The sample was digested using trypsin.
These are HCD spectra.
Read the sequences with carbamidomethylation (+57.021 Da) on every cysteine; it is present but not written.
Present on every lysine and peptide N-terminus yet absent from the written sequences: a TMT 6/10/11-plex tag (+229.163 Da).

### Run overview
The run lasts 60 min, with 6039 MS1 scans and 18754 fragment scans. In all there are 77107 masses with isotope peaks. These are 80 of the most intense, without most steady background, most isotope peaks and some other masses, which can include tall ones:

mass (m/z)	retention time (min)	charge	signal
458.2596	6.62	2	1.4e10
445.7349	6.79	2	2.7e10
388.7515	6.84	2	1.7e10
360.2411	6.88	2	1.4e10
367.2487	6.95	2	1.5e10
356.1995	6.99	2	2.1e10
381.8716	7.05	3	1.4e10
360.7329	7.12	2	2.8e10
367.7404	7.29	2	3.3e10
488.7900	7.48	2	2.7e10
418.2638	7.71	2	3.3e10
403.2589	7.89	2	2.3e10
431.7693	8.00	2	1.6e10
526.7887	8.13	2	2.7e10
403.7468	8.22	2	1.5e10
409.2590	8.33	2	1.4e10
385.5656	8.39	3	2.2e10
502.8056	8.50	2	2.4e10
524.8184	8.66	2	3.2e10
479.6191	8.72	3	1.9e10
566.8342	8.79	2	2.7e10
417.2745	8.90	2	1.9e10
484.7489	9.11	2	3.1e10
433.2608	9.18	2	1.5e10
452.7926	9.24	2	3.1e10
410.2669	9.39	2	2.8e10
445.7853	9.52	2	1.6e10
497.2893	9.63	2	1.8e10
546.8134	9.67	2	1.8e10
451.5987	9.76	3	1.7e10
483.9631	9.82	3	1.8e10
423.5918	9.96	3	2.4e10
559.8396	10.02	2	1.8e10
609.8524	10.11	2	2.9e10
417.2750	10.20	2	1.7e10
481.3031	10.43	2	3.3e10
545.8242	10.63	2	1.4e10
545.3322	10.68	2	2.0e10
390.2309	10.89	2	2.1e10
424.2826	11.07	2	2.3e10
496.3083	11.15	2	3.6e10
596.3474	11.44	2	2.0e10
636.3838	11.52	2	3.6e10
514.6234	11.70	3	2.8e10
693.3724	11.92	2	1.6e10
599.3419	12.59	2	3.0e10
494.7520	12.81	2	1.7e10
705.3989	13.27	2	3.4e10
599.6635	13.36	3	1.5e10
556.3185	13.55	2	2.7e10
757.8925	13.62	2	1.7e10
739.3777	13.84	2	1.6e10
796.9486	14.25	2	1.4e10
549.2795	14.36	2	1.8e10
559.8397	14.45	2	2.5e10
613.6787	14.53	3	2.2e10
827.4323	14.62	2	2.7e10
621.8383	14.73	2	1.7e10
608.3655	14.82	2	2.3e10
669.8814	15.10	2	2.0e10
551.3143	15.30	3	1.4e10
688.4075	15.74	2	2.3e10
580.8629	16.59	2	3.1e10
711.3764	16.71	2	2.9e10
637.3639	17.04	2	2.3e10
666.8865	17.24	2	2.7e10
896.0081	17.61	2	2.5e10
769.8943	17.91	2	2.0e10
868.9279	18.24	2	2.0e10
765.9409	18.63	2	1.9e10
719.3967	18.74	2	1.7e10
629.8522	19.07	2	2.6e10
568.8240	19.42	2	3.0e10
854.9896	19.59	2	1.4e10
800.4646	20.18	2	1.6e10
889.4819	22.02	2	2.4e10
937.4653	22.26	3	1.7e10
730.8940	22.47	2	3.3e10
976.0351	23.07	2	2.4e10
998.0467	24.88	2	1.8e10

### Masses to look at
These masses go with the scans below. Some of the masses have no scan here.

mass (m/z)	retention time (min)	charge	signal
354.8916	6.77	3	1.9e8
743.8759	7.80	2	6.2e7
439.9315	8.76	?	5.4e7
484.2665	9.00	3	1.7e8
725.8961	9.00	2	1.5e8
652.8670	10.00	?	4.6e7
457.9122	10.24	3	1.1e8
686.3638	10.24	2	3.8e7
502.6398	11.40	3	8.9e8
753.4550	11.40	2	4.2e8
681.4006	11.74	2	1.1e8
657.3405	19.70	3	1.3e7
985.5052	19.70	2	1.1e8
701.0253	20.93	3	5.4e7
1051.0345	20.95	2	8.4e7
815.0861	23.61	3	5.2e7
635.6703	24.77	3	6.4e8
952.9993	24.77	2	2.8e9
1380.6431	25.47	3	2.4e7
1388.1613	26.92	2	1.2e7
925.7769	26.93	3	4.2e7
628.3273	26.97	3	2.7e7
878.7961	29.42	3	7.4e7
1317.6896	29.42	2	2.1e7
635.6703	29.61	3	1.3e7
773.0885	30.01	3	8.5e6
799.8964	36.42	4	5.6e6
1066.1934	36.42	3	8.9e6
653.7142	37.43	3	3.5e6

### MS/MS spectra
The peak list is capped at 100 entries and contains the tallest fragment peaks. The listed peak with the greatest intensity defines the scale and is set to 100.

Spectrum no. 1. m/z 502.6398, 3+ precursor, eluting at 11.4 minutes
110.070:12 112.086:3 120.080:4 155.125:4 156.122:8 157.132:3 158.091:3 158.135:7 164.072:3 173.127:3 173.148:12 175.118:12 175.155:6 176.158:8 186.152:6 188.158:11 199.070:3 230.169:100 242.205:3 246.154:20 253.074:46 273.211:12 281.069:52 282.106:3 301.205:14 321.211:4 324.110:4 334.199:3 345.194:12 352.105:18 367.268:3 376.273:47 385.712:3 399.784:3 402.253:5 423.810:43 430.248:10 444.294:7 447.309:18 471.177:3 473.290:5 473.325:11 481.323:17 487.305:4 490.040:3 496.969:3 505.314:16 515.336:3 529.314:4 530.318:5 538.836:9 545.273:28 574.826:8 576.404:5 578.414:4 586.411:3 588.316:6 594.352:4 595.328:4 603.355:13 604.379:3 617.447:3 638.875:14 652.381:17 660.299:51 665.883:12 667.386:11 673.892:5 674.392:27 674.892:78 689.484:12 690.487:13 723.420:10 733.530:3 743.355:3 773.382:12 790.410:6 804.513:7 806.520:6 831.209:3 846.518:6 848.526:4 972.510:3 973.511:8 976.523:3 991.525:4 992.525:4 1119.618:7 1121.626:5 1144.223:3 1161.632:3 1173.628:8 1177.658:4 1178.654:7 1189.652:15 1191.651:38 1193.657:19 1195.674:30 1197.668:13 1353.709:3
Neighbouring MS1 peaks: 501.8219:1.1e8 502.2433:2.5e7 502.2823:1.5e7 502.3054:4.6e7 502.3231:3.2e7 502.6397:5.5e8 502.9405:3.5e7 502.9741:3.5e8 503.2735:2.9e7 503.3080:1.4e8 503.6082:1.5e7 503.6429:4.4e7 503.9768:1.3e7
Shortlist:
1) AEDDLKK (0.99)
Interpreted peaks:
| m/z | ion |
|---|---|
| 230.169 | cleaved tag |
| 273.211 | a1 |
| 301.205 | b1 |
| 367.268 | y2 2+ |
| 376.273 | y1 |
| 402.253 | a2 |
| 423.810 | y3 2+ |
| 430.248 | b2 |
| 481.323 | y4 2+ |
| 496.969 | precursor-NH3 3+ |
| 530.318 | y5-NH3 2+ |
| 538.836 | y5 2+ |
| 545.273 | b3 |
| 594.352 | y6-H2O 2+ |
| 603.355 | y6 2+ |
| 660.299 | b4 |
| 733.530 | y2 |
| 773.382 | b5 |

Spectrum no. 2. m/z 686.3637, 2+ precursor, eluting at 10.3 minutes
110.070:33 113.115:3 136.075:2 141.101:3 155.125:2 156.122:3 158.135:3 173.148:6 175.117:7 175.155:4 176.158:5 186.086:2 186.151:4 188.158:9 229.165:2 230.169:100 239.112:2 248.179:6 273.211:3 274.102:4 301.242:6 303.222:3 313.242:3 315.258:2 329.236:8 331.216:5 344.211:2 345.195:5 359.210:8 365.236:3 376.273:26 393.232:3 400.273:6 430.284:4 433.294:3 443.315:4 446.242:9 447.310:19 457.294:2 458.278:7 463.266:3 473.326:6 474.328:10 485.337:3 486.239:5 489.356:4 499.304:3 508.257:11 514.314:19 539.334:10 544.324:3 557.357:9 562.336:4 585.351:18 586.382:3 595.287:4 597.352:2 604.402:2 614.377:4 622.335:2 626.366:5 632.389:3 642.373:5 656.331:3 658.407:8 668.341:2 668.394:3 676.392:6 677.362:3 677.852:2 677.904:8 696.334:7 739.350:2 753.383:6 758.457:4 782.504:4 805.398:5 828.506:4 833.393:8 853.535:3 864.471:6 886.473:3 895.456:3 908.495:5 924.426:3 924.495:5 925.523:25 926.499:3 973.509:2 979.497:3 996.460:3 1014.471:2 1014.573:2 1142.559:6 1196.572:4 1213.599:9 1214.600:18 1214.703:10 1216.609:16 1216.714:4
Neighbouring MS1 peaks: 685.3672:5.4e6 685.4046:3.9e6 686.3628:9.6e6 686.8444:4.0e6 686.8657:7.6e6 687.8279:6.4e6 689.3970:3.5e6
Shortlist:
1) YDSTHYK (0.99)
Interpreted peaks:
| m/z | ion |
|---|---|
| 110.070 | immonium H |
| 136.075 | immonium Y |
| 230.169 | cleaved tag |
| 365.236 | a1 |
| 376.273 | y1 |
| 393.232 | b1 |
| 508.257 | b2 |
| 539.334 | y2 |
| 595.287 | b3 |
| 668.341 | a4 |
| 676.392 | y3 |
| 677.362 | precursor-H2O 2+ |
| 677.852 | precursor-NH3 2+ |
| 696.334 | b4 |
| 805.398 | a5 |
| 833.393 | b5 |
| 864.471 | y5 |
| 979.497 | y6 |
| 996.460 | b6 |

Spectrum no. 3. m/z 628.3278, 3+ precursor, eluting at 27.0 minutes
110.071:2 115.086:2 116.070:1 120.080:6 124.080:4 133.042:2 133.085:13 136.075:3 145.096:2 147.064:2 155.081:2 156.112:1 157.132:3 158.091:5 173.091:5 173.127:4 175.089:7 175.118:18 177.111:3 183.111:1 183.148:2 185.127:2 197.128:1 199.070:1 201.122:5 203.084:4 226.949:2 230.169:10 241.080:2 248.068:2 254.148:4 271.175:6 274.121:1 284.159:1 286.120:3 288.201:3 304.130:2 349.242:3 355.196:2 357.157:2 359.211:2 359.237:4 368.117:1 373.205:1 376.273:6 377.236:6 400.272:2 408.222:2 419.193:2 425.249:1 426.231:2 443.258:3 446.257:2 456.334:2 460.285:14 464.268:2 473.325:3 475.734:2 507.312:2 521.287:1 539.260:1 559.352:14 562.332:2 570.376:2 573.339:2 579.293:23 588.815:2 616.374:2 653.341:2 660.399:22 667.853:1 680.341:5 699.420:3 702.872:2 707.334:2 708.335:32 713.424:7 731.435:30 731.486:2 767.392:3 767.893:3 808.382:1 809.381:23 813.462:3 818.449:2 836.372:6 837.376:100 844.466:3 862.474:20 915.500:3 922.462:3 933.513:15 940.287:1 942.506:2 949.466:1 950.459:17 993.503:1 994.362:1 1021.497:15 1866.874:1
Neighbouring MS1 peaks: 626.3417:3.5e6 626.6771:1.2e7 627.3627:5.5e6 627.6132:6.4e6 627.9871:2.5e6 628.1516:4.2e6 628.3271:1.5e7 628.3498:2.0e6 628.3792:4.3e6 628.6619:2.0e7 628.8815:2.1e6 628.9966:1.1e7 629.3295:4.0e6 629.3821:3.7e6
Shortlist:
1) FSN[Deamidated]EEIAMATVTALR (0.99)
Interpreted peaks:
| m/z | ion |
|---|---|
| 120.080 | immonium F |
| 145.096 | internal AT-CO |
| 155.081 | internal AT-H2O |
| 157.132 | internal IA-CO |
| 158.091 | y1-NH3 |
| 173.091 | internal AT |
| 173.127 | internal TV-CO |
| 175.089 | internal AM-CO |
| 175.118 | y1 |
| 183.111 | internal TV-H2O |
| 185.127 | internal IA |
| 201.122 | internal TV |
| 203.084 | internal AM |
| 230.169 | cleaved tag |
| 271.175 | y2-NH3 |
| 274.121 | internal AMA |
| 286.120 | internal MAT-H2O |
| 288.201 | y2 |
| 304.130 | internal MAT |
| 349.242 | a1 |
| 359.237 | y3 |
| 373.205 | internal ATVT |
| 377.236 | b1 |
| 443.258 | y4-NH3 |
| 446.257 | b2-H2O |
| 460.285 | y4 |
| 464.268 | b2 |
| 559.352 | y5 |
| 579.293 | b3 |
| 660.399 | y6 |
| 680.341 | a4 |
| 708.335 | b4 |
| 713.424 | y7-H2O |
| 731.435 | y7 |
| 809.381 | a5 |
| 837.376 | b5 |
| 844.466 | y8-H2O |
| 862.474 | y8 |
| 915.500 | y9-H2O |
| 922.462 | a6 |
| 933.513 | y9 |
| 950.459 | b6 |
| 993.503 | a7 |
| 1021.497 | b7 |

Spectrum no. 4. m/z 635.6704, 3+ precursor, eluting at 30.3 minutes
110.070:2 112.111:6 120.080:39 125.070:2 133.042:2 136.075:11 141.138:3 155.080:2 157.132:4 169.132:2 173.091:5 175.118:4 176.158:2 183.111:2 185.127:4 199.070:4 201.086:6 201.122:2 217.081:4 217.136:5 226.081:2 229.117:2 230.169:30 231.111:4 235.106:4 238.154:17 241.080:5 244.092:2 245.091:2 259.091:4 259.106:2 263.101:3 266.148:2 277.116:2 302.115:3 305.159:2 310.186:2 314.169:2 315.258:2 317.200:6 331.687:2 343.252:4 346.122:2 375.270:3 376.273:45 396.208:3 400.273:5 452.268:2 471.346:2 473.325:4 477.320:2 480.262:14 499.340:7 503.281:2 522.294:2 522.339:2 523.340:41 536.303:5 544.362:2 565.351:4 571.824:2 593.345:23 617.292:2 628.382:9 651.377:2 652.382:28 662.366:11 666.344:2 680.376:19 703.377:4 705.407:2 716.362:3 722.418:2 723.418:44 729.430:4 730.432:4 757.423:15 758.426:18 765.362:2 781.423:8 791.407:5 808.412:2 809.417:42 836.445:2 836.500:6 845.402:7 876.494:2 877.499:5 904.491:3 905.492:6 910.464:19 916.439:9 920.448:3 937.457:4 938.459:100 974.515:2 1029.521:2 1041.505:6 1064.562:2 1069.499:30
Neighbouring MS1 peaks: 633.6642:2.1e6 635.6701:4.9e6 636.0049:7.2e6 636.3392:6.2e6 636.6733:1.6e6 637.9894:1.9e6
Shortlist:
1) SYLSEEMIAEFK (0.99)
Interpreted peaks:
| m/z | ion |
|---|---|
| 120.080 | immonium F |
| 136.075 | immonium Y |
| 157.132 | internal IA-CO |
| 173.091 | internal AE-CO |
| 183.111 | internal LS-H2O |
| 185.127 | internal IA |
| 199.070 | internal SE-H2O |
| 201.086 | internal AE |
| 201.122 | internal LS |
| 217.081 | internal SE |
| 230.169 | cleaved tag |
| 241.080 | internal EE-H2O |
| 259.091 | internal EE |
| 259.106 | internal EF-H2O |
| 277.116 | internal EF |
| 314.169 | internal IAE |
| 317.200 | b1 |
| 346.122 | internal SEE |
| 376.273 | y1 |
| 452.268 | a2 |
| 480.262 | b2 |
| 523.340 | y2 |
| 565.351 | a3 |
| 593.345 | b3 |
| 652.382 | y3 |
| 662.366 | b4-H2O |
| 680.376 | b4 |
| 705.407 | y4-H2O |
| 723.418 | y4 |
| 781.423 | a5 |
| 791.407 | b5-H2O |
| 809.417 | b5 |
| 836.500 | y5 |
| 910.464 | a6 |
| 920.448 | b6-H2O |
| 938.459 | b6 |
| 1041.505 | a7 |
| 1069.499 | b7 |

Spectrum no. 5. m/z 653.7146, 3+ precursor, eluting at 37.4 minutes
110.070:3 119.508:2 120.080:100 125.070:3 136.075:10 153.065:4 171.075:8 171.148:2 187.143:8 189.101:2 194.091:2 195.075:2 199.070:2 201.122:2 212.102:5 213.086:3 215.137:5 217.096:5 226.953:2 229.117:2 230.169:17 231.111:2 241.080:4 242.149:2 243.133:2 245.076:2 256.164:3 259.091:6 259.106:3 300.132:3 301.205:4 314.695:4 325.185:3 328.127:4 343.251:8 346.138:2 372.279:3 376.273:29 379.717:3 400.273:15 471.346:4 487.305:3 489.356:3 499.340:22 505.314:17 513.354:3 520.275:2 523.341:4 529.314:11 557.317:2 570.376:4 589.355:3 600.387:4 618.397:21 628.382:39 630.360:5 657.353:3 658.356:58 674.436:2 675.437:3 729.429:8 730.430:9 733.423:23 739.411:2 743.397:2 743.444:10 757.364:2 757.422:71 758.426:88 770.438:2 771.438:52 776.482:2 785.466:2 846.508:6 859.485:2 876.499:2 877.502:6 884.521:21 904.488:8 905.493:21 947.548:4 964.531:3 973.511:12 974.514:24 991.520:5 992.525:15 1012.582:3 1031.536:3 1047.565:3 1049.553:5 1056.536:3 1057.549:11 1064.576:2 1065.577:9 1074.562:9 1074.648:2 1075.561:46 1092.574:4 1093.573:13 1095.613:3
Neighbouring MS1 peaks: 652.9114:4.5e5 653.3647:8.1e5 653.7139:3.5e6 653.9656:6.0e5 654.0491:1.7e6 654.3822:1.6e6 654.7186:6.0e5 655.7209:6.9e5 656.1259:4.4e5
Shortlist:
1) AVEELLQTLDLEK (0.99)
Interpreted peaks:
| m/z | ion |
|---|---|
| 230.169 | cleaved tag |
| 301.205 | b1 |
| 372.279 | a2 |
| 376.273 | y1 |
| 400.273 | b2 |
| 487.305 | y2-H2O |
| 505.314 | y2 |
| 529.314 | b3 |
| 600.387 | y3-H2O |
| 618.397 | y3 |
| 630.360 | a4 |
| 658.356 | b4 |
| 733.423 | y4 |
| 743.444 | a5 |
| 771.438 | b5 |
| 846.508 | y5 |
| 884.521 | b6 |
| 947.548 | y6 |
| 1012.582 | b7 |
| 1095.613 | b8-H2O |

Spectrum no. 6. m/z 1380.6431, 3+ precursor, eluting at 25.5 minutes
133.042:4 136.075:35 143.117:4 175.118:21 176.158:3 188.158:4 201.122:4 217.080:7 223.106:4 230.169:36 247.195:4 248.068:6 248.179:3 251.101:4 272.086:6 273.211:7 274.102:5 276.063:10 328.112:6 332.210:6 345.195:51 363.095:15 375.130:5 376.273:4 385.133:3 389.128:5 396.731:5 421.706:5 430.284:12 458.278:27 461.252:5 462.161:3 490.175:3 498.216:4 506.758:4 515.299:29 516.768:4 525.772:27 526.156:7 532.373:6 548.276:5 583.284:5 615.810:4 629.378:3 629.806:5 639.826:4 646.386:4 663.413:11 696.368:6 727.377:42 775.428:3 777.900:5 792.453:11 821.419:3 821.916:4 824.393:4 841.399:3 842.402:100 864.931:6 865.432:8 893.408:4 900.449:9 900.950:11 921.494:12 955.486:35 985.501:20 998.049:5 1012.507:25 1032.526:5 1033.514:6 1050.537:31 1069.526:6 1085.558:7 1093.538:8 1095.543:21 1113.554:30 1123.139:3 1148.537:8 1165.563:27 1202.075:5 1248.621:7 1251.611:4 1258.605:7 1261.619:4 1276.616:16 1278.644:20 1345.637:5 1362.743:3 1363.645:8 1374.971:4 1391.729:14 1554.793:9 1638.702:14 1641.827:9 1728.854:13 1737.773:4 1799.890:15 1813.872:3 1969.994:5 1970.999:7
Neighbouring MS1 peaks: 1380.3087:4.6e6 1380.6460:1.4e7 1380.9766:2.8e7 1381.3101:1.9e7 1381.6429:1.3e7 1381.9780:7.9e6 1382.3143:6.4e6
Shortlist:
1) DLGPDDLGTYSCDVTDTDGIASSYLIDEEEMKR isolated at M+1 (0.99)
Interpreted peaks:
| m/z | ion |
|---|---|
| 133.042 | immonium C(cam) |
| 136.075 | immonium Y |
| 175.118 | y1 |
| 201.122 | internal VT |
| 217.080 | internal TD |
| 223.106 | internal YS-CO |
| 230.169 | cleaved tag |
| 248.068 | internal SC |
| 251.101 | internal YS |
| 274.102 | internal TDG |
| 276.063 | internal CD |
| 328.112 | internal PDD |
| 332.210 | y3 2+ |
| 345.195 | b1 |
| 363.095 | internal SCD |
| 375.130 | internal CDV |
| 385.133 | internal GPDD |
| 389.128 | internal DTDG |
| 396.731 | y4 2+ |
| 430.284 | a2 |
| 458.278 | b2 |
| 461.252 | y5 2+ |
| 462.161 | internal SCDV |
| 498.216 | internal PDDLG |
| 515.299 | b3 |
| 516.768 | y6-H2O 2+ |
| 525.772 | y6 2+ |
| 526.156 | internal YSCD |
| 532.373 | y2 |
| 583.284 | y7 2+ |
| 639.826 | y8 2+ |
| 646.386 | y3-NH3 |
| 663.413 | y3 |
| 696.368 | y9 2+ |
| 727.377 | b5 |
| 775.428 | y4-NH3 |
| 777.900 | y10 2+ |
| 792.453 | y4 |
| 821.419 | y11 2+ |
| 821.916 | y11 2+ isotope |
| 824.393 | b6-H2O |
| 842.402 | b6 |
| 864.931 | y12 2+ |
| 865.432 | y12 2+ isotope |
| 900.449 | y13 2+ |
| 900.950 | y13 2+ isotope |
| 921.494 | y5 |
| 955.486 | b7 |
| 985.501 | y15 2+ |
| 1012.507 | b8 |
| 1032.526 | y6-H2O |
| 1033.514 | y6-NH3 |
| 1050.537 | y6 |
| 1085.558 | a9 |
| 1093.538 | y17 2+ |
| 1095.543 | b9-H2O |
| 1113.554 | b9 |
| 1148.537 | y7-NH3 |
| 1165.563 | y7 |
| 1248.621 | a10 |
| 1258.605 | b10-H2O |
| 1261.619 | y8-NH3 |
| 1276.616 | b10 |
| 1278.644 | y8 |
| 1345.637 | b11-H2O |
| 1363.645 | b11 |
| 1391.729 | y9 |
| 1554.793 | y10 |
| 1638.702 | b13 |
| 1641.827 | y11 |
| 1728.854 | y12 |
| 1737.773 | b14 |
| 1799.890 | y13 |
| 1969.994 | y15 |
| 1970.999 | y15 isotope |

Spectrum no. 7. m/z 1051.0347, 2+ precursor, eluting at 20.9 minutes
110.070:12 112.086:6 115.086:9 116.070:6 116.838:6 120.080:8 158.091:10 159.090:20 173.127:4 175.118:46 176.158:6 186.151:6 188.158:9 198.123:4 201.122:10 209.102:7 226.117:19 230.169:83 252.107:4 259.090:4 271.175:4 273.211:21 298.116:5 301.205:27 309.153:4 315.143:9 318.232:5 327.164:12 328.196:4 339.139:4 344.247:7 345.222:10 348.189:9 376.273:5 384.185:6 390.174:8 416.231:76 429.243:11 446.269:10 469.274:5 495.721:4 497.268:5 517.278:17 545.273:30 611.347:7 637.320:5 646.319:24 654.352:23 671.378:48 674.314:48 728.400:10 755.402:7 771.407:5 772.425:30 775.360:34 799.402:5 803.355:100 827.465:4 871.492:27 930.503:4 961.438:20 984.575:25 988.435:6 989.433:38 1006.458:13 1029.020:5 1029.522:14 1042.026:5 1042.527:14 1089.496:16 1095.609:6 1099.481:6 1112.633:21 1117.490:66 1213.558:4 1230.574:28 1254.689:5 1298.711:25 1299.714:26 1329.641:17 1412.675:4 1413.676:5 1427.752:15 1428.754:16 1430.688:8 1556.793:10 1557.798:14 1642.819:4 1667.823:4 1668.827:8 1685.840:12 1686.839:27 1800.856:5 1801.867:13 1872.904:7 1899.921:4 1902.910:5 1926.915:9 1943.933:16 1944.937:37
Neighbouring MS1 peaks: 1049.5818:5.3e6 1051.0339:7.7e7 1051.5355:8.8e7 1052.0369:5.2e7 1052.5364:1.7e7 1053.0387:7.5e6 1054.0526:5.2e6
Shortlist:
1) ADEEEWQIVTPQTGLR (0.99)
Interpreted peaks:
| m/z | ion |
|---|---|
| 112.086 | immonium R-NH3 |
| 158.091 | y1-NH3 |
| 159.090 | immonium W |
| 173.127 | internal VT-CO |
| 175.118 | y1 |
| 198.123 | internal PQ-CO |
| 201.122 | internal VT |
| 226.117 | internal PQ |
| 230.169 | cleaved tag |
| 259.090 | internal EE |
| 271.175 | y2-NH3 |
| 273.211 | a1 |
| 301.205 | b1 |
| 309.153 | internal TPQ-H2O |
| 315.143 | internal WQ |
| 327.164 | internal TPQ |
| 328.196 | y3-NH3 |
| 345.222 | y3 |
| 384.185 | internal PQTG |
| 416.231 | b2 |
| 429.243 | y4-NH3 |
| 446.269 | y4 |
| 497.268 | internal PQTGL |
| 517.278 | a3 |
| 545.273 | b3 |
| 646.319 | a4 |
| 654.352 | y6-NH3 |
| 671.378 | y6 |
| 674.314 | b4 |
| 755.402 | y7-NH3 |
| 772.425 | y7 |
| 775.360 | a5 |
| 803.355 | b5 |
| 871.492 | y8 |
| 961.438 | a6 |
| 984.575 | y9 |
| 989.433 | b6 |
| 1042.026 | precursor-H2O 2+ |
| 1042.527 | precursor-NH3 2+ |
| 1089.496 | a7 |
| 1095.609 | y10-NH3 |
| 1099.481 | b7-H2O |
| 1112.633 | y10 |
| 1117.490 | b7 |
| 1213.558 | b8-NH3 |
| 1230.574 | b8 |
| 1298.711 | y11 |
| 1299.714 | y11 isotope |
| 1329.641 | b9 |
| 1412.675 | b10-H2O |
| 1413.676 | b10-H2O isotope |
| 1427.752 | y12 |
| 1428.754 | y12 isotope |
| 1430.688 | b10 |
| 1556.793 | y13 |
| 1557.798 | y13 isotope |
| 1667.823 | y14-H2O |
| 1668.827 | y14-H2O isotope |
| 1685.840 | y14 |
| 1800.856 | y15 |

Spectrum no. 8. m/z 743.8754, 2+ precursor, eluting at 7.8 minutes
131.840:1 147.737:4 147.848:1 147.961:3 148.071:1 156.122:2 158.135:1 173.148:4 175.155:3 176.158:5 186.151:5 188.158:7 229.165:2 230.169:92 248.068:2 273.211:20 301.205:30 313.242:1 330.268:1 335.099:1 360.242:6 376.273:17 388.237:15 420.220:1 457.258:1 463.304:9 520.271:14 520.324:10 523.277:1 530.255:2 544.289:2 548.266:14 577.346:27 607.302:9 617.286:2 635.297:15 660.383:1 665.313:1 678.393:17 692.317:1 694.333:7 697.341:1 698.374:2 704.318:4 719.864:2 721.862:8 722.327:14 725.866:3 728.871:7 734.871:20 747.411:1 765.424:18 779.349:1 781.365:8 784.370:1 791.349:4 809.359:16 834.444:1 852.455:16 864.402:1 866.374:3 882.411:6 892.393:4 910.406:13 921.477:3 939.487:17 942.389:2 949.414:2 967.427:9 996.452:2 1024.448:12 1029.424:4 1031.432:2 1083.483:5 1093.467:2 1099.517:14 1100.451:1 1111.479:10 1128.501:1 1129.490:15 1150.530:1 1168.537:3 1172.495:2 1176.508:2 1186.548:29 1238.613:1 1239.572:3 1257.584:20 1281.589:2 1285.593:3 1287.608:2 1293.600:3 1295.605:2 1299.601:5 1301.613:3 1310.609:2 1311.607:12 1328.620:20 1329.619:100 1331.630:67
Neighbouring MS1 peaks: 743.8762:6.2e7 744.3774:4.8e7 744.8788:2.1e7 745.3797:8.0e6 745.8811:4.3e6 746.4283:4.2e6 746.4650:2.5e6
Shortlist:
1) ASCSSSTGGSK (0.99)
Interpreted peaks:
| m/z | ion |
|---|---|
| 230.169 | cleaved tag |
| 248.068 | internal SC |
| 273.211 | a1 |
| 301.205 | b1 |
| 335.099 | internal SCS |
| 360.242 | a2 |
| 376.273 | y1 |
| 388.237 | b2 |
| 463.304 | y2 |
| 520.271 | a3 |
| 520.324 | y3 |
| 530.255 | b3-H2O |
| 548.266 | b3 |
| 577.346 | y4 |
| 607.302 | a4 |
| 617.286 | b4-H2O |
| 635.297 | b4 |
| 660.383 | y5-H2O |
| 678.393 | y5 |
| 694.333 | a5 |
| 704.318 | b5-H2O |
| 722.327 | b5 |
| 734.871 | precursor-H2O 2+ |
| 747.411 | y6-H2O |
| 765.424 | y6 |
| 781.365 | a6 |
| 791.349 | b6-H2O |
| 809.359 | b6 |
| 834.444 | y7-H2O |
| 852.455 | y7 |
| 882.411 | a7 |
| 892.393 | b7-H2O |
| 910.406 | b7 |
| 921.477 | y8-H2O |
| 939.487 | y8 |
| 949.414 | b8-H2O |
| 967.427 | b8 |
| 996.452 | a9 |
| 1024.448 | b9 |
| 1083.483 | a10 |
| 1093.467 | b10-H2O |
| 1099.517 | y9 |
| 1111.479 | b10 |
| 1168.537 | y10-H2O |
| 1186.548 | y10 |

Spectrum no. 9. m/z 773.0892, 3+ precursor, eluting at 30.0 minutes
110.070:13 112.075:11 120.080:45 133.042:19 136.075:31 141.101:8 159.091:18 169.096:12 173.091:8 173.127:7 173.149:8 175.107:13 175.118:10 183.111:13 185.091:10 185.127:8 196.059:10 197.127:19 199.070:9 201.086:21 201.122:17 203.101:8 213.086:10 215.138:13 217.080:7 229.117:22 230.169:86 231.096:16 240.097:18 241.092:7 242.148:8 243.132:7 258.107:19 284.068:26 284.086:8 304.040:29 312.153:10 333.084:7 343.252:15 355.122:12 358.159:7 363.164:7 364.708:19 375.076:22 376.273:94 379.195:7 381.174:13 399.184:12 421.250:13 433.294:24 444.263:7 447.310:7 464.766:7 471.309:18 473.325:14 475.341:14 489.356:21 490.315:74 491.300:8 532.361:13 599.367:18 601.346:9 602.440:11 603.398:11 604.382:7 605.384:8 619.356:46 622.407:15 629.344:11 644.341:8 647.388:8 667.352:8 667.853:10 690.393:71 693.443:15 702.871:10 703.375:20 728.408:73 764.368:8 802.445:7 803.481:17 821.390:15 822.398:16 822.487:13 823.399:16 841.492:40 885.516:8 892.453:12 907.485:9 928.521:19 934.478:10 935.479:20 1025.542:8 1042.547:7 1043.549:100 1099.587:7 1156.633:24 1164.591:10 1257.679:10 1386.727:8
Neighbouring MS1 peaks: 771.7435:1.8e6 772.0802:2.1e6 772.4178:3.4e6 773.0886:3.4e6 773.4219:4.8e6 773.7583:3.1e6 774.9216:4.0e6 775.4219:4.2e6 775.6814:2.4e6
Shortlist:
1) LQQEISDLTEQIAEGGK (0.99)
Interpreted peaks:
| m/z | ion |
|---|---|
| 230.169 | cleaved tag |
| 240.097 | internal AEG-H2O |
| 258.107 | internal AEG |
| 343.252 | b1 |
| 376.273 | y1 |
| 433.294 | y2 |
| 471.309 | b2 |
| 490.315 | y3 |
| 599.367 | b3 |
| 601.346 | y4-H2O |
| 619.356 | y4 |
| 629.344 | y10-NH3 2+ |
| 690.393 | y5 |
| 728.408 | b4 |
| 803.481 | y6 |
| 841.492 | b5 |
| 928.521 | b6 |
| 1025.542 | b7-H2O |
| 1043.549 | b7 |
| 1156.633 | b8 |
| 1257.679 | b9 |
| 1386.727 | b10 |

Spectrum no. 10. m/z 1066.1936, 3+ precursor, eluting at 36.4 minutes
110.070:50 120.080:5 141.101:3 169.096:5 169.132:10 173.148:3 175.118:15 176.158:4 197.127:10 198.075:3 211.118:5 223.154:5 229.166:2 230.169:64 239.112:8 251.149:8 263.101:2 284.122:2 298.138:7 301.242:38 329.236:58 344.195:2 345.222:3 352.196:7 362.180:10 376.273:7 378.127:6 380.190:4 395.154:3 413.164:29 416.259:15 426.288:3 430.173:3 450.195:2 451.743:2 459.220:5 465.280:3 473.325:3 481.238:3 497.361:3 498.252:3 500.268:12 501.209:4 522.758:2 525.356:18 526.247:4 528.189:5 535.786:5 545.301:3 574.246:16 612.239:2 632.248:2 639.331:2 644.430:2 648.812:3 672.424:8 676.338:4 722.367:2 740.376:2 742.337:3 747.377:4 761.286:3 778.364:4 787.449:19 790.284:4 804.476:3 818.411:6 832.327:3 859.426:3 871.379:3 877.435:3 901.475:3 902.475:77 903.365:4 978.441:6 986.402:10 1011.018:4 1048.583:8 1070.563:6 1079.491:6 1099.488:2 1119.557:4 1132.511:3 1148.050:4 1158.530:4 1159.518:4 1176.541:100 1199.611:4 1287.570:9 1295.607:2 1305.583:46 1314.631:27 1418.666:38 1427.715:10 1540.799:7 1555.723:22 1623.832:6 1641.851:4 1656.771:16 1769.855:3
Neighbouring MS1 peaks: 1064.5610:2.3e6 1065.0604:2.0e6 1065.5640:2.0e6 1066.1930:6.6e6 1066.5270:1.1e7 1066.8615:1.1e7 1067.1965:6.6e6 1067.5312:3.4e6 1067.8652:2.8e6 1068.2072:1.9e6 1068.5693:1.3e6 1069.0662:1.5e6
Shortlist:
1) VPVFDDPAEDLLTHLEPTCAAMEAAVR (0.99)
Interpreted peaks:
| m/z | ion |
|---|---|
| 110.070 | immonium H |
| 120.080 | immonium F |
| 141.101 | internal PA-CO |
| 169.096 | internal PA |
| 169.132 | internal PV-CO |
| 175.118 | y1 |
| 197.127 | internal PV |
| 211.118 | internal TH-CO |
| 223.154 | internal HL-CO |
| 230.169 | cleaved tag |
| 239.112 | internal TH |
| 251.149 | internal HL |
| 263.101 | internal FD |
| 284.122 | internal DPA |
| 298.138 | internal PAE |
| 301.242 | a1 |
| 329.236 | b1 |
| 344.195 | internal PVF |
| 345.222 | y3 |
| 352.196 | internal LTH |
| 362.180 | internal HLE-H2O |
| 378.127 | internal FDD |
| 380.190 | internal HLE |
| 413.164 | internal DPAE |
| 416.259 | y4 |
| 426.288 | b2 |
| 430.173 | internal PTCA |
| 459.220 | internal PVFD |
| 465.280 | internal LLTH |
| 481.238 | internal THLE |
| 497.361 | a3 |
| 501.209 | internal PTCAA |
| 525.356 | b3 |
| 526.247 | internal PAEDL |
| 545.301 | y5 |
| 574.246 | internal PVFDD |
| 632.248 | internal PTCAAM |
| 639.331 | internal PAEDLL |
| 644.430 | a4 |
| 672.424 | b4 |
| 676.338 | y6 |
| 747.377 | y7 |
| 778.364 | y14 2+ |
| 787.449 | b5 |
| 818.411 | y8 |
| 902.475 | b6 |
| 978.441 | y9 |
| 1011.018 | b16 2+ |
| 1070.563 | b8 |
| 1079.491 | y10 |
| 1148.050 | y21 2+ |
| 1158.530 | y11-H2O |
| 1159.518 | y11-NH3 |
| 1176.541 | y11 |
| 1199.611 | b9 |
| 1287.570 | y12-H2O |
| 1305.583 | y12 |
| 1314.631 | b10 |
| 1418.666 | y13 |
| 1427.715 | b11 |
| 1540.799 | b12 |
| 1555.723 | y14 |
| 1623.832 | b13-H2O |
| 1641.851 | b13 |
| 1656.771 | y15 |
| 1769.855 | y16 |

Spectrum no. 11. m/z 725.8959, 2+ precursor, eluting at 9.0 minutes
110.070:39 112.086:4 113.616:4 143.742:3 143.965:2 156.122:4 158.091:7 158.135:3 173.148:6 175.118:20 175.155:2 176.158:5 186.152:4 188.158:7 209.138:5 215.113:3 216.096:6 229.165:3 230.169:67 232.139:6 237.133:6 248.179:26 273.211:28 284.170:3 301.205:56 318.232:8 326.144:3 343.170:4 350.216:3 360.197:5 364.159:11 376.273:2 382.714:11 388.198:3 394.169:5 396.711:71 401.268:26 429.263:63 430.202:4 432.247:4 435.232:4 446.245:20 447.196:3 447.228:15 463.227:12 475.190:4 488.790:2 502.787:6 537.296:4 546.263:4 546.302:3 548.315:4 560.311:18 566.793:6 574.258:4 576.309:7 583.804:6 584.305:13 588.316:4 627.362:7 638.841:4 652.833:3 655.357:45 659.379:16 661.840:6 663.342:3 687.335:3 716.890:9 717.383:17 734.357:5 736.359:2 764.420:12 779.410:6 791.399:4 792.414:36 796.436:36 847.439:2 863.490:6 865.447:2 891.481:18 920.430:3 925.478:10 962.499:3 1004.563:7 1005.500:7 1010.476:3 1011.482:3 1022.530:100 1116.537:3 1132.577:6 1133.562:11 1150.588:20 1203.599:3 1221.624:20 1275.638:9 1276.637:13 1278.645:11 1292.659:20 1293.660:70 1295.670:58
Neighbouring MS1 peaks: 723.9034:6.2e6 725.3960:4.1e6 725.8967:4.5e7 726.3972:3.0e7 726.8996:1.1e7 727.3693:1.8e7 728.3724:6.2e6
Shortlist:
1) AQPEHVISQGR (0.99)
Interpreted peaks:
| m/z | ion |
|---|---|
| 110.070 | immonium H |
| 112.086 | immonium R-NH3 |
| 158.091 | y1-NH3 |
| 175.118 | y1 |
| 209.138 | internal HV-CO |
| 215.113 | y2-NH3 |
| 216.096 | internal SQ |
| 230.169 | cleaved tag |
| 232.139 | y2 |
| 237.133 | internal HV |
| 273.211 | a1 |
| 301.205 | b1 |
| 343.170 | y3-NH3 |
| 350.216 | internal HVI |
| 360.197 | y3 |
| 364.159 | internal PEH |
| 388.198 | b5-NH3 2+ |
| 396.711 | b5 2+ |
| 401.268 | a2 |
| 429.263 | b2 |
| 430.202 | y4-NH3 |
| 446.245 | b6 2+ |
| 447.228 | y4 |
| 463.227 | internal PEHV |
| 502.787 | b7 2+ |
| 537.296 | b8-H2O 2+ |
| 546.302 | b8 2+ |
| 560.311 | y5 |
| 566.793 | y10-H2O 2+ |
| 576.309 | internal PEHVI |
| 627.362 | a4 |
| 638.841 | b10 2+ |
| 655.357 | b4 |
| 659.379 | y6 |
| 663.342 | internal PEHVIS |
| 716.890 | precursor-H2O 2+ |
| 717.383 | precursor-NH3 2+ |
| 764.420 | a5 |
| 779.410 | y7-NH3 |
| 792.414 | b5 |
| 796.436 | y7 |
| 863.490 | a6 |
| 891.481 | b6 |
| 925.478 | y8 |
| 1004.563 | b7 |
| 1005.500 | y9-NH3 |
| 1022.530 | y9 |
| 1132.577 | y10-H2O |
| 1133.562 | y10-NH3 |
| 1150.588 | y10 |

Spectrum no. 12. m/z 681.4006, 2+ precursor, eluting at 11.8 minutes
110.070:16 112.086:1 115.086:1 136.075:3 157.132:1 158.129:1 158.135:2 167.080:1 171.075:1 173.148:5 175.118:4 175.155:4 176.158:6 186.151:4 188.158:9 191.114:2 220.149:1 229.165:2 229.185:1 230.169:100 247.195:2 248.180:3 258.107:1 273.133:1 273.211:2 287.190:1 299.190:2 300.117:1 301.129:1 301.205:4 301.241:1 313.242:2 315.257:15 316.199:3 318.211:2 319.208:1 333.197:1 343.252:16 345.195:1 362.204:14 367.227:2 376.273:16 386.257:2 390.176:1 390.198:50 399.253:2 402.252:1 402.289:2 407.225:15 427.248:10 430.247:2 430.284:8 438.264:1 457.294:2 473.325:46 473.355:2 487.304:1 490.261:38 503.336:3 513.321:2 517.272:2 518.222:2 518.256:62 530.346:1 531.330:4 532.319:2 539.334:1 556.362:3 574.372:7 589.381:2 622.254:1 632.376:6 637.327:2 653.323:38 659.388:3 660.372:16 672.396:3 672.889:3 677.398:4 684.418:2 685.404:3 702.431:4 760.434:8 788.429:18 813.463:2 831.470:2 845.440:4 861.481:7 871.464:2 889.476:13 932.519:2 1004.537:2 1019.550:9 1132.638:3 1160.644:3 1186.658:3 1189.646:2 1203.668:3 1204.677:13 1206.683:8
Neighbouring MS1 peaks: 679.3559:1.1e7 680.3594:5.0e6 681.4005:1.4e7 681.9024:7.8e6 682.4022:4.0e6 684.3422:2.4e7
Shortlist:
1) LSTEQTPK (0.99)
Interpreted peaks:
| m/z | ion |
|---|---|
| 230.169 | cleaved tag |
| 315.257 | a1 |
| 343.252 | b1 |
| 376.273 | y1 |
| 402.289 | a2 |
| 430.284 | b2 |
| 473.325 | y2 |
| 503.336 | a3 |
| 513.321 | b3-H2O |
| 531.330 | b3 |
| 556.362 | y3-H2O |
| 574.372 | y3 |
| 632.376 | a4 |
| 660.372 | b4 |
| 672.396 | precursor-H2O 2+ |
| 672.889 | precursor-NH3 2+ |
| 684.418 | y4-H2O |
| 685.404 | y4-NH3 |
| 702.431 | y4 |
| 760.434 | a5 |
| 788.429 | b5 |
| 813.463 | y5-H2O |
| 831.470 | y5 |
| 861.481 | a6 |
| 871.464 | b6-H2O |
| 889.476 | b6 |
| 932.519 | y6 |
| 1019.550 | y7 |

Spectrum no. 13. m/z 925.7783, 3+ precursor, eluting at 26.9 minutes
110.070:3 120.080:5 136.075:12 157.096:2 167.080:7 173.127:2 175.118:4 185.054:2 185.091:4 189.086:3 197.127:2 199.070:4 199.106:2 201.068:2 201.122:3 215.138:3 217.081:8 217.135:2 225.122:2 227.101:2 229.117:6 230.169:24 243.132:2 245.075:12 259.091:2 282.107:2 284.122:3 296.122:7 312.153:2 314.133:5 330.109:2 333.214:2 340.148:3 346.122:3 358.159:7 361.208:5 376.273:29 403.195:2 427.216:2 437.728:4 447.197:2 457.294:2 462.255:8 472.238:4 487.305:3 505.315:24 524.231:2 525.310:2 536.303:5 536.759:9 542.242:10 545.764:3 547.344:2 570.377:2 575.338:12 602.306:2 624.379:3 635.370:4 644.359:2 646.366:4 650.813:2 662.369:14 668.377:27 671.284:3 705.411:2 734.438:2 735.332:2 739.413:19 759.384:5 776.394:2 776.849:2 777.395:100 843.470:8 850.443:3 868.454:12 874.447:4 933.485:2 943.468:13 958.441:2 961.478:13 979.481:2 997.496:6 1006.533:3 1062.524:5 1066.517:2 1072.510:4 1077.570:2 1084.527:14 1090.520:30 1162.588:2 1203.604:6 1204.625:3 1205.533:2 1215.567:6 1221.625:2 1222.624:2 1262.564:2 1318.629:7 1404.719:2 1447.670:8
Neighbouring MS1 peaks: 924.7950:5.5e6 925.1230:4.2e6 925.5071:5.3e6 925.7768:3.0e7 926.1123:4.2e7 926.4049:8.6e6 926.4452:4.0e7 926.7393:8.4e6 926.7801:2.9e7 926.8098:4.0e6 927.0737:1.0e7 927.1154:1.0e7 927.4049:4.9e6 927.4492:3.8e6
Shortlist:
1) MTLSDPSELDELMSEEAYEK (0.99)
Interpreted peaks:
| m/z | ion |
|---|---|
| 136.075 | immonium Y |
| 157.096 | internal PS-CO |
| 167.080 | internal PS-H2O |
| 173.127 | internal LS-CO |
| 185.091 | internal PS |
| 189.086 | internal SE-CO |
| 197.127 | internal TL-H2O |
| 199.070 | internal SE-H2O |
| 201.122 | internal LS |
| 215.138 | internal TL |
| 217.081 | internal SE |
| 225.122 | internal EL-H2O |
| 229.117 | internal LD |
| 230.169 | cleaved tag |
| 243.132 | internal EL |
| 245.075 | internal DE |
| 259.091 | internal EE |
| 296.122 | internal PSE-H2O |
| 314.133 | internal PSE |
| 333.214 | a1 |
| 340.148 | internal ELD-H2O |
| 346.122 | internal SEE |
| 358.159 | internal ELD |
| 361.208 | b1 |
| 376.273 | y1 |
| 427.216 | internal PSEL |
| 462.255 | b2 |
| 487.305 | y2-H2O |
| 505.315 | y2 |
| 542.242 | internal PSELD |
| 547.344 | a3 |
| 575.338 | b3 |
| 644.359 | b4-H2O |
| 662.369 | b4 |
| 668.377 | y3 |
| 671.284 | internal PSELDE |
| 739.413 | y4 |
| 759.384 | b5-H2O |
| 777.395 | b5 |
| 850.443 | y5-H2O |
| 868.454 | y5 |
| 874.447 | b6 |
| 933.485 | a7 |
| 943.468 | b7-H2O |
| 961.478 | b7 |
| 979.481 | y6-H2O |
| 997.496 | y6 |
| 1062.524 | a8 |
| 1066.517 | y7-H2O |
| 1072.510 | b8-H2O |
| 1084.527 | y7 |
| 1090.520 | b8 |
| 1203.604 | b9 |
| 1215.567 | y8 |
| 1318.629 | b10 |
| 1447.670 | b11 |
Likely interfering peptide: VQITGDYASGVTVEDFEVVCK, 3+, precursor 925.48. Ions: b2 457.294, y2 536.303, b3 570.377, y3 635.370, y4 734.438, b6 843.470, b7 1006.533, b8 1077.570, b10 1221.625

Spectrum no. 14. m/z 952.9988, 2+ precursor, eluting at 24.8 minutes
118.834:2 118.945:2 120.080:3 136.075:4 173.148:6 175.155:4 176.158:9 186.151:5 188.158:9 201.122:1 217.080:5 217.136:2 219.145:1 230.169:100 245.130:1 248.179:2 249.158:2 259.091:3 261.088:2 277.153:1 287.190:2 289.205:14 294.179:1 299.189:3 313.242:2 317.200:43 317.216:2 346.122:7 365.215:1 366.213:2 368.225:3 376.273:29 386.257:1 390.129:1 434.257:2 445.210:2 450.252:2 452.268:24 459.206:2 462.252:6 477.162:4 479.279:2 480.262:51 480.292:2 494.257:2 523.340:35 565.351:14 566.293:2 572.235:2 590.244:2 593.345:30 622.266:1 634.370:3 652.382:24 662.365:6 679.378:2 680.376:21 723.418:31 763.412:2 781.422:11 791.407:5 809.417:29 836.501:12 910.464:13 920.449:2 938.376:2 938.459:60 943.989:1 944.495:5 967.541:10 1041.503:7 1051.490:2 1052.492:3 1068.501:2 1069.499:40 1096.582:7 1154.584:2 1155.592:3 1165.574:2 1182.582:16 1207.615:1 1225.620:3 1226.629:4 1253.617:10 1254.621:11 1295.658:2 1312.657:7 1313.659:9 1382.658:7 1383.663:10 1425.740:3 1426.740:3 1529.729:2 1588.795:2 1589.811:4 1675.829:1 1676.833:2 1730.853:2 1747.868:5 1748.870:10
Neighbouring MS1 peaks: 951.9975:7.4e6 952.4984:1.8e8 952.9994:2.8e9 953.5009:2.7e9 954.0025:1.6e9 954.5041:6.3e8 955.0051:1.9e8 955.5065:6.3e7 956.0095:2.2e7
The same neutral mass as scan 4, at another charge, but 6 min earlier. Recurring here: scan 4's b5, b6, b7, y1, y2, y3, y4 and y5.
Shortlist:
1) SYLSEEMIAEFK (0.99)
Interpreted peaks:
| m/z | ion |
|---|---|
| 120.080 | immonium F |
| 136.075 | immonium Y |
| 201.122 | internal LS |
| 217.080 | internal SE |
| 217.136 | internal MI-CO |
| 230.169 | cleaved tag |
| 245.130 | internal MI |
| 249.158 | internal YL-CO |
| 259.091 | internal EE |
| 261.088 | internal EM |
| 277.153 | internal YL |
| 289.205 | a1 |
| 317.200 | b1 |
| 346.122 | internal SEE |
| 376.273 | y1 |
| 390.129 | internal EEM |
| 445.210 | internal EMIA |
| 452.268 | a2 |
| 459.206 | internal LSEE |
| 462.252 | b2-H2O |
| 477.162 | internal SEEM |
| 480.262 | b2 |
| 523.340 | y2 |
| 565.351 | a3 |
| 593.345 | b3 |
| 634.370 | y3-H2O |
| 652.382 | y3 |
| 662.365 | b4-H2O |
| 680.376 | b4 |
| 723.418 | y4 |
| 781.422 | a5 |
| 791.407 | b5-H2O |
| 809.417 | b5 |
| 836.501 | y5 |
| 910.464 | a6 |
| 920.449 | b6-H2O |
| 938.459 | b6 |
| 943.989 | precursor-H2O 2+ |
| 944.495 | precursor-NH3 2+ |
| 967.541 | y6 |
| 1041.503 | a7 |
| 1051.490 | b7-H2O |
| 1069.499 | b7 |
| 1096.582 | y7 |
| 1154.584 | a8 |
| 1155.592 | a8 isotope |
| 1182.582 | b8 |
| 1207.615 | y8-H2O |
| 1225.620 | y8 |
| 1226.629 | y8 isotope |
| 1253.617 | b9 |
| 1254.621 | b9 isotope |
| 1312.657 | y9 |
| 1313.659 | y9 isotope |
| 1382.658 | b10 |
| 1383.663 | b10 isotope |
| 1425.740 | y10 |
| 1426.740 | y10 isotope |
| 1529.729 | b11 |
| 1588.795 | y11 |
| 1589.811 | y11 isotope |

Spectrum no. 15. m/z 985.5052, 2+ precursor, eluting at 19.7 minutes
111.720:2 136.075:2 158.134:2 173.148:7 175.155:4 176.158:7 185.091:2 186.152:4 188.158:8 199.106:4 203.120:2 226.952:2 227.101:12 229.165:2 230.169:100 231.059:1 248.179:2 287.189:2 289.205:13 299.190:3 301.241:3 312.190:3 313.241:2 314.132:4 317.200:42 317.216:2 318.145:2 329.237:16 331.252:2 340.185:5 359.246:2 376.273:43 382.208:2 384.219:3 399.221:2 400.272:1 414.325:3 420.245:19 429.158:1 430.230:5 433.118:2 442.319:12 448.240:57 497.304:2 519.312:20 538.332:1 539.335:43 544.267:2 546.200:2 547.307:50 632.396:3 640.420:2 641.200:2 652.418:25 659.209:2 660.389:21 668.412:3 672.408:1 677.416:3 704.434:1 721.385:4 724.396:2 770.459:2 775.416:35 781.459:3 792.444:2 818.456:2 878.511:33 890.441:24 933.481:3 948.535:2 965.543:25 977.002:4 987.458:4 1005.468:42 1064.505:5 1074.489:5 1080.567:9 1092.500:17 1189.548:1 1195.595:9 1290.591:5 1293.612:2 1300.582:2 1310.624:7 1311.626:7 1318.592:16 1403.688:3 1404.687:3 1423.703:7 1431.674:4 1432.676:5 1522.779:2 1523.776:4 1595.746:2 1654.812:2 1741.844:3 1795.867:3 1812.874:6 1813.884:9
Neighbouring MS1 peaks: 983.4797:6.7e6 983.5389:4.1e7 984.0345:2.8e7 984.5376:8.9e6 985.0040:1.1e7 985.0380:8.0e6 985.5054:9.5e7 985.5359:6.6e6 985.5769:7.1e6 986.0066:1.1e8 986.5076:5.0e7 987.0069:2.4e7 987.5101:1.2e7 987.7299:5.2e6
Shortlist:
1) SMVLDDDSPEIYK (0.99)
Interpreted peaks:
| m/z | ion |
|---|---|
| 136.075 | immonium Y |
| 185.091 | internal SP |
| 199.106 | internal PE-CO |
| 227.101 | internal PE |
| 230.169 | cleaved tag |
| 231.059 | internal DD |
| 289.205 | a1 |
| 314.132 | internal SPE |
| 317.200 | b1 |
| 340.185 | internal PEI |
| 359.246 | y1-NH3 |
| 376.273 | y1 |
| 420.245 | a2 |
| 429.158 | internal DSPE |
| 430.230 | b2-H2O |
| 433.118 | internal DDDS |
| 448.240 | b2 |
| 519.312 | a3 |
| 539.335 | y2 |
| 547.307 | b3 |
| 632.396 | a4 |
| 652.418 | y3 |
| 660.389 | b4 |
| 775.416 | b5 |
| 781.459 | y4 |
| 878.511 | y5 |
| 890.441 | b6 |
| 965.543 | y6 |
| 987.458 | b7-H2O |
| 1005.468 | b7 |
| 1064.505 | a8 |
| 1074.489 | b8-H2O |
| 1080.567 | y7 |
| 1092.500 | b8 |
| 1189.548 | b9 |
| 1195.595 | y8 |
| 1290.591 | a10 |
| 1300.582 | b10-H2O |
| 1310.624 | y9 |
| 1311.626 | y9 isotope |
| 1318.592 | b10 |
| 1403.688 | a11 |
| 1404.687 | a11 isotope |
| 1423.703 | y10 |
| 1431.674 | b11 |
| 1432.676 | b11 isotope |
| 1522.779 | y11 |

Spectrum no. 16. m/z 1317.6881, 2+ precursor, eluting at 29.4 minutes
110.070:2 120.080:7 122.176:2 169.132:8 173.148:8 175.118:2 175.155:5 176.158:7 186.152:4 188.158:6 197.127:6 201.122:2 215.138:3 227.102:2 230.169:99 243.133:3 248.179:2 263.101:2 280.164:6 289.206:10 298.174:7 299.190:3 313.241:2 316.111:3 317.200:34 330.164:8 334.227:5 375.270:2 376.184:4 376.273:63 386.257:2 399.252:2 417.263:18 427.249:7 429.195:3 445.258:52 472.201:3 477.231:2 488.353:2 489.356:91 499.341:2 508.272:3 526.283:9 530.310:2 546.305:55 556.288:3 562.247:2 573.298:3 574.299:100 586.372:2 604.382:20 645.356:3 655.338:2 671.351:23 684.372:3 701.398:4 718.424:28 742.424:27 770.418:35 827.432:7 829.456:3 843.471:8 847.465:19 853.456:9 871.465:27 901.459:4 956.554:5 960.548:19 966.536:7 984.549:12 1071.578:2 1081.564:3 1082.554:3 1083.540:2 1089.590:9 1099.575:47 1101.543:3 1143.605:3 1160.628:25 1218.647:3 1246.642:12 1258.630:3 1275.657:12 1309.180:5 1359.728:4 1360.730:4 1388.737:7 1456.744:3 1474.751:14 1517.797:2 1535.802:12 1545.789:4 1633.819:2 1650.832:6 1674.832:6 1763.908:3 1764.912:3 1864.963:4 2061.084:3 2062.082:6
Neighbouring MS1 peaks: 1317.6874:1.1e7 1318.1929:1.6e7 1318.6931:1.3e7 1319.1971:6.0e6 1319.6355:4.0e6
Shortlist:
1) SQEPVTLDFLDAELENDIK (0.99)
Interpreted peaks:
| m/z | ion |
|---|---|
| 120.080 | immonium F |
| 169.132 | internal PV-CO |
| 197.127 | internal PV |
| 201.122 | internal VT |
| 215.138 | internal TL |
| 227.102 | internal EP |
| 230.169 | cleaved tag |
| 243.133 | internal EL |
| 263.101 | internal DF |
| 280.164 | internal PVT-H2O |
| 289.206 | a1 |
| 298.174 | internal PVT |
| 316.111 | internal DAE |
| 317.200 | b1 |
| 330.164 | internal TLD |
| 376.184 | internal LDF |
| 376.273 | y1 |
| 417.263 | a2 |
| 427.249 | b2-H2O |
| 429.195 | internal LDAE |
| 445.258 | b2 |
| 472.201 | internal LEND |
| 477.231 | internal TLDF |
| 489.356 | y2 |
| 526.283 | internal PVTLD |
| 546.305 | a3 |
| 556.288 | b3-H2O |
| 574.299 | b3 |
| 586.372 | y3-H2O |
| 604.382 | y3 |
| 671.351 | b4 |
| 701.398 | y4-NH3 |
| 718.424 | y4 |
| 742.424 | a5 |
| 770.418 | b5 |
| 829.456 | y5-H2O |
| 843.471 | a6 |
| 847.465 | y5 |
| 853.456 | b6-H2O |
| 871.465 | b6 |
| 956.554 | a7 |
| 960.548 | y6 |
| 966.536 | b7-H2O |
| 984.549 | b7 |
| 1071.578 | y7-H2O |
| 1081.564 | b8-H2O |
| 1082.554 | b8-NH3 |
| 1089.590 | y7 |
| 1099.575 | b8 |
| 1143.605 | y8-NH3 |
| 1160.628 | y8 |
| 1218.647 | a9 |
| 1246.642 | b9 |
| 1258.630 | y9-NH3 |
| 1275.657 | y9 |
| 1309.180 | precursor-NH3 2+ |
| 1359.728 | b10 |
| 1360.730 | b10 isotope |
| 1388.737 | y10 |
| 1456.744 | b11-H2O |
| 1474.751 | b11 |
| 1517.797 | y11-H2O |
| 1535.802 | y11 |
| 1545.789 | b12 |
| 1650.832 | y12 |
| 1674.832 | b13 |
| 1763.908 | y13 |
| 1764.912 | y13 isotope |
| 1864.963 | y14 |
| 2061.084 | y16 |
| 2062.082 | y16 isotope |

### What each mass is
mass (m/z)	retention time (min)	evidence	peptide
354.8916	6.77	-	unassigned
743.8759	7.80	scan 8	ASCSSSTGGSK
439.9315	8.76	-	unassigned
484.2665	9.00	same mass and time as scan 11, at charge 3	AQPEHVISQGR
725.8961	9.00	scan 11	AQPEHVISQGR
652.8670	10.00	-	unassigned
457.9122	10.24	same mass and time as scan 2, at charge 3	YDSTHYK
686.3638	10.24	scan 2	YDSTHYK
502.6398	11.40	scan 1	AEDDLKK
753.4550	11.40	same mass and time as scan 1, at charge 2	AEDDLKK
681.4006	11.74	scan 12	LSTEQTPK
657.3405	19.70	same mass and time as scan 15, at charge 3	SMVLDDDSPEIYK
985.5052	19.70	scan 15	SMVLDDDSPEIYK
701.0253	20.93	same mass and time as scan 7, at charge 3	ADEEEWQIVTPQTGLR
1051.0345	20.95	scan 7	ADEEEWQIVTPQTGLR
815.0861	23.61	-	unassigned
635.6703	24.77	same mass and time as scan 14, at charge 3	SYLSEEMIAEFK
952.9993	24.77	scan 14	SYLSEEMIAEFK
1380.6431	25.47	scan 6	DLGPDDLGTYSCDVTDTDGIASSYLIDEEEMKR isolated at M+1
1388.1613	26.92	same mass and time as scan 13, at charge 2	MTLSDPSELDELMSEEAYEK
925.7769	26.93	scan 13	MTLSDPSELDELMSEEAYEK
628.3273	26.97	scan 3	FSN[Deamidated]EEIAMATVTALR
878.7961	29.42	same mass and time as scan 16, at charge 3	SQEPVTLDFLDAELENDIK
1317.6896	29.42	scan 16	SQEPVTLDFLDAELENDIK
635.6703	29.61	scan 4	SYLSEEMIAEFK
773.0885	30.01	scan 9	LQQEISDLTEQIAEGGK
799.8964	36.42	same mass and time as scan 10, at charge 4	VPVFDDPAEDLLTHLEPTCAAMEAAVR
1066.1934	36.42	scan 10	VPVFDDPAEDLLTHLEPTCAAMEAAVR
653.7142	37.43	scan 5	AVEELLQTLDLEK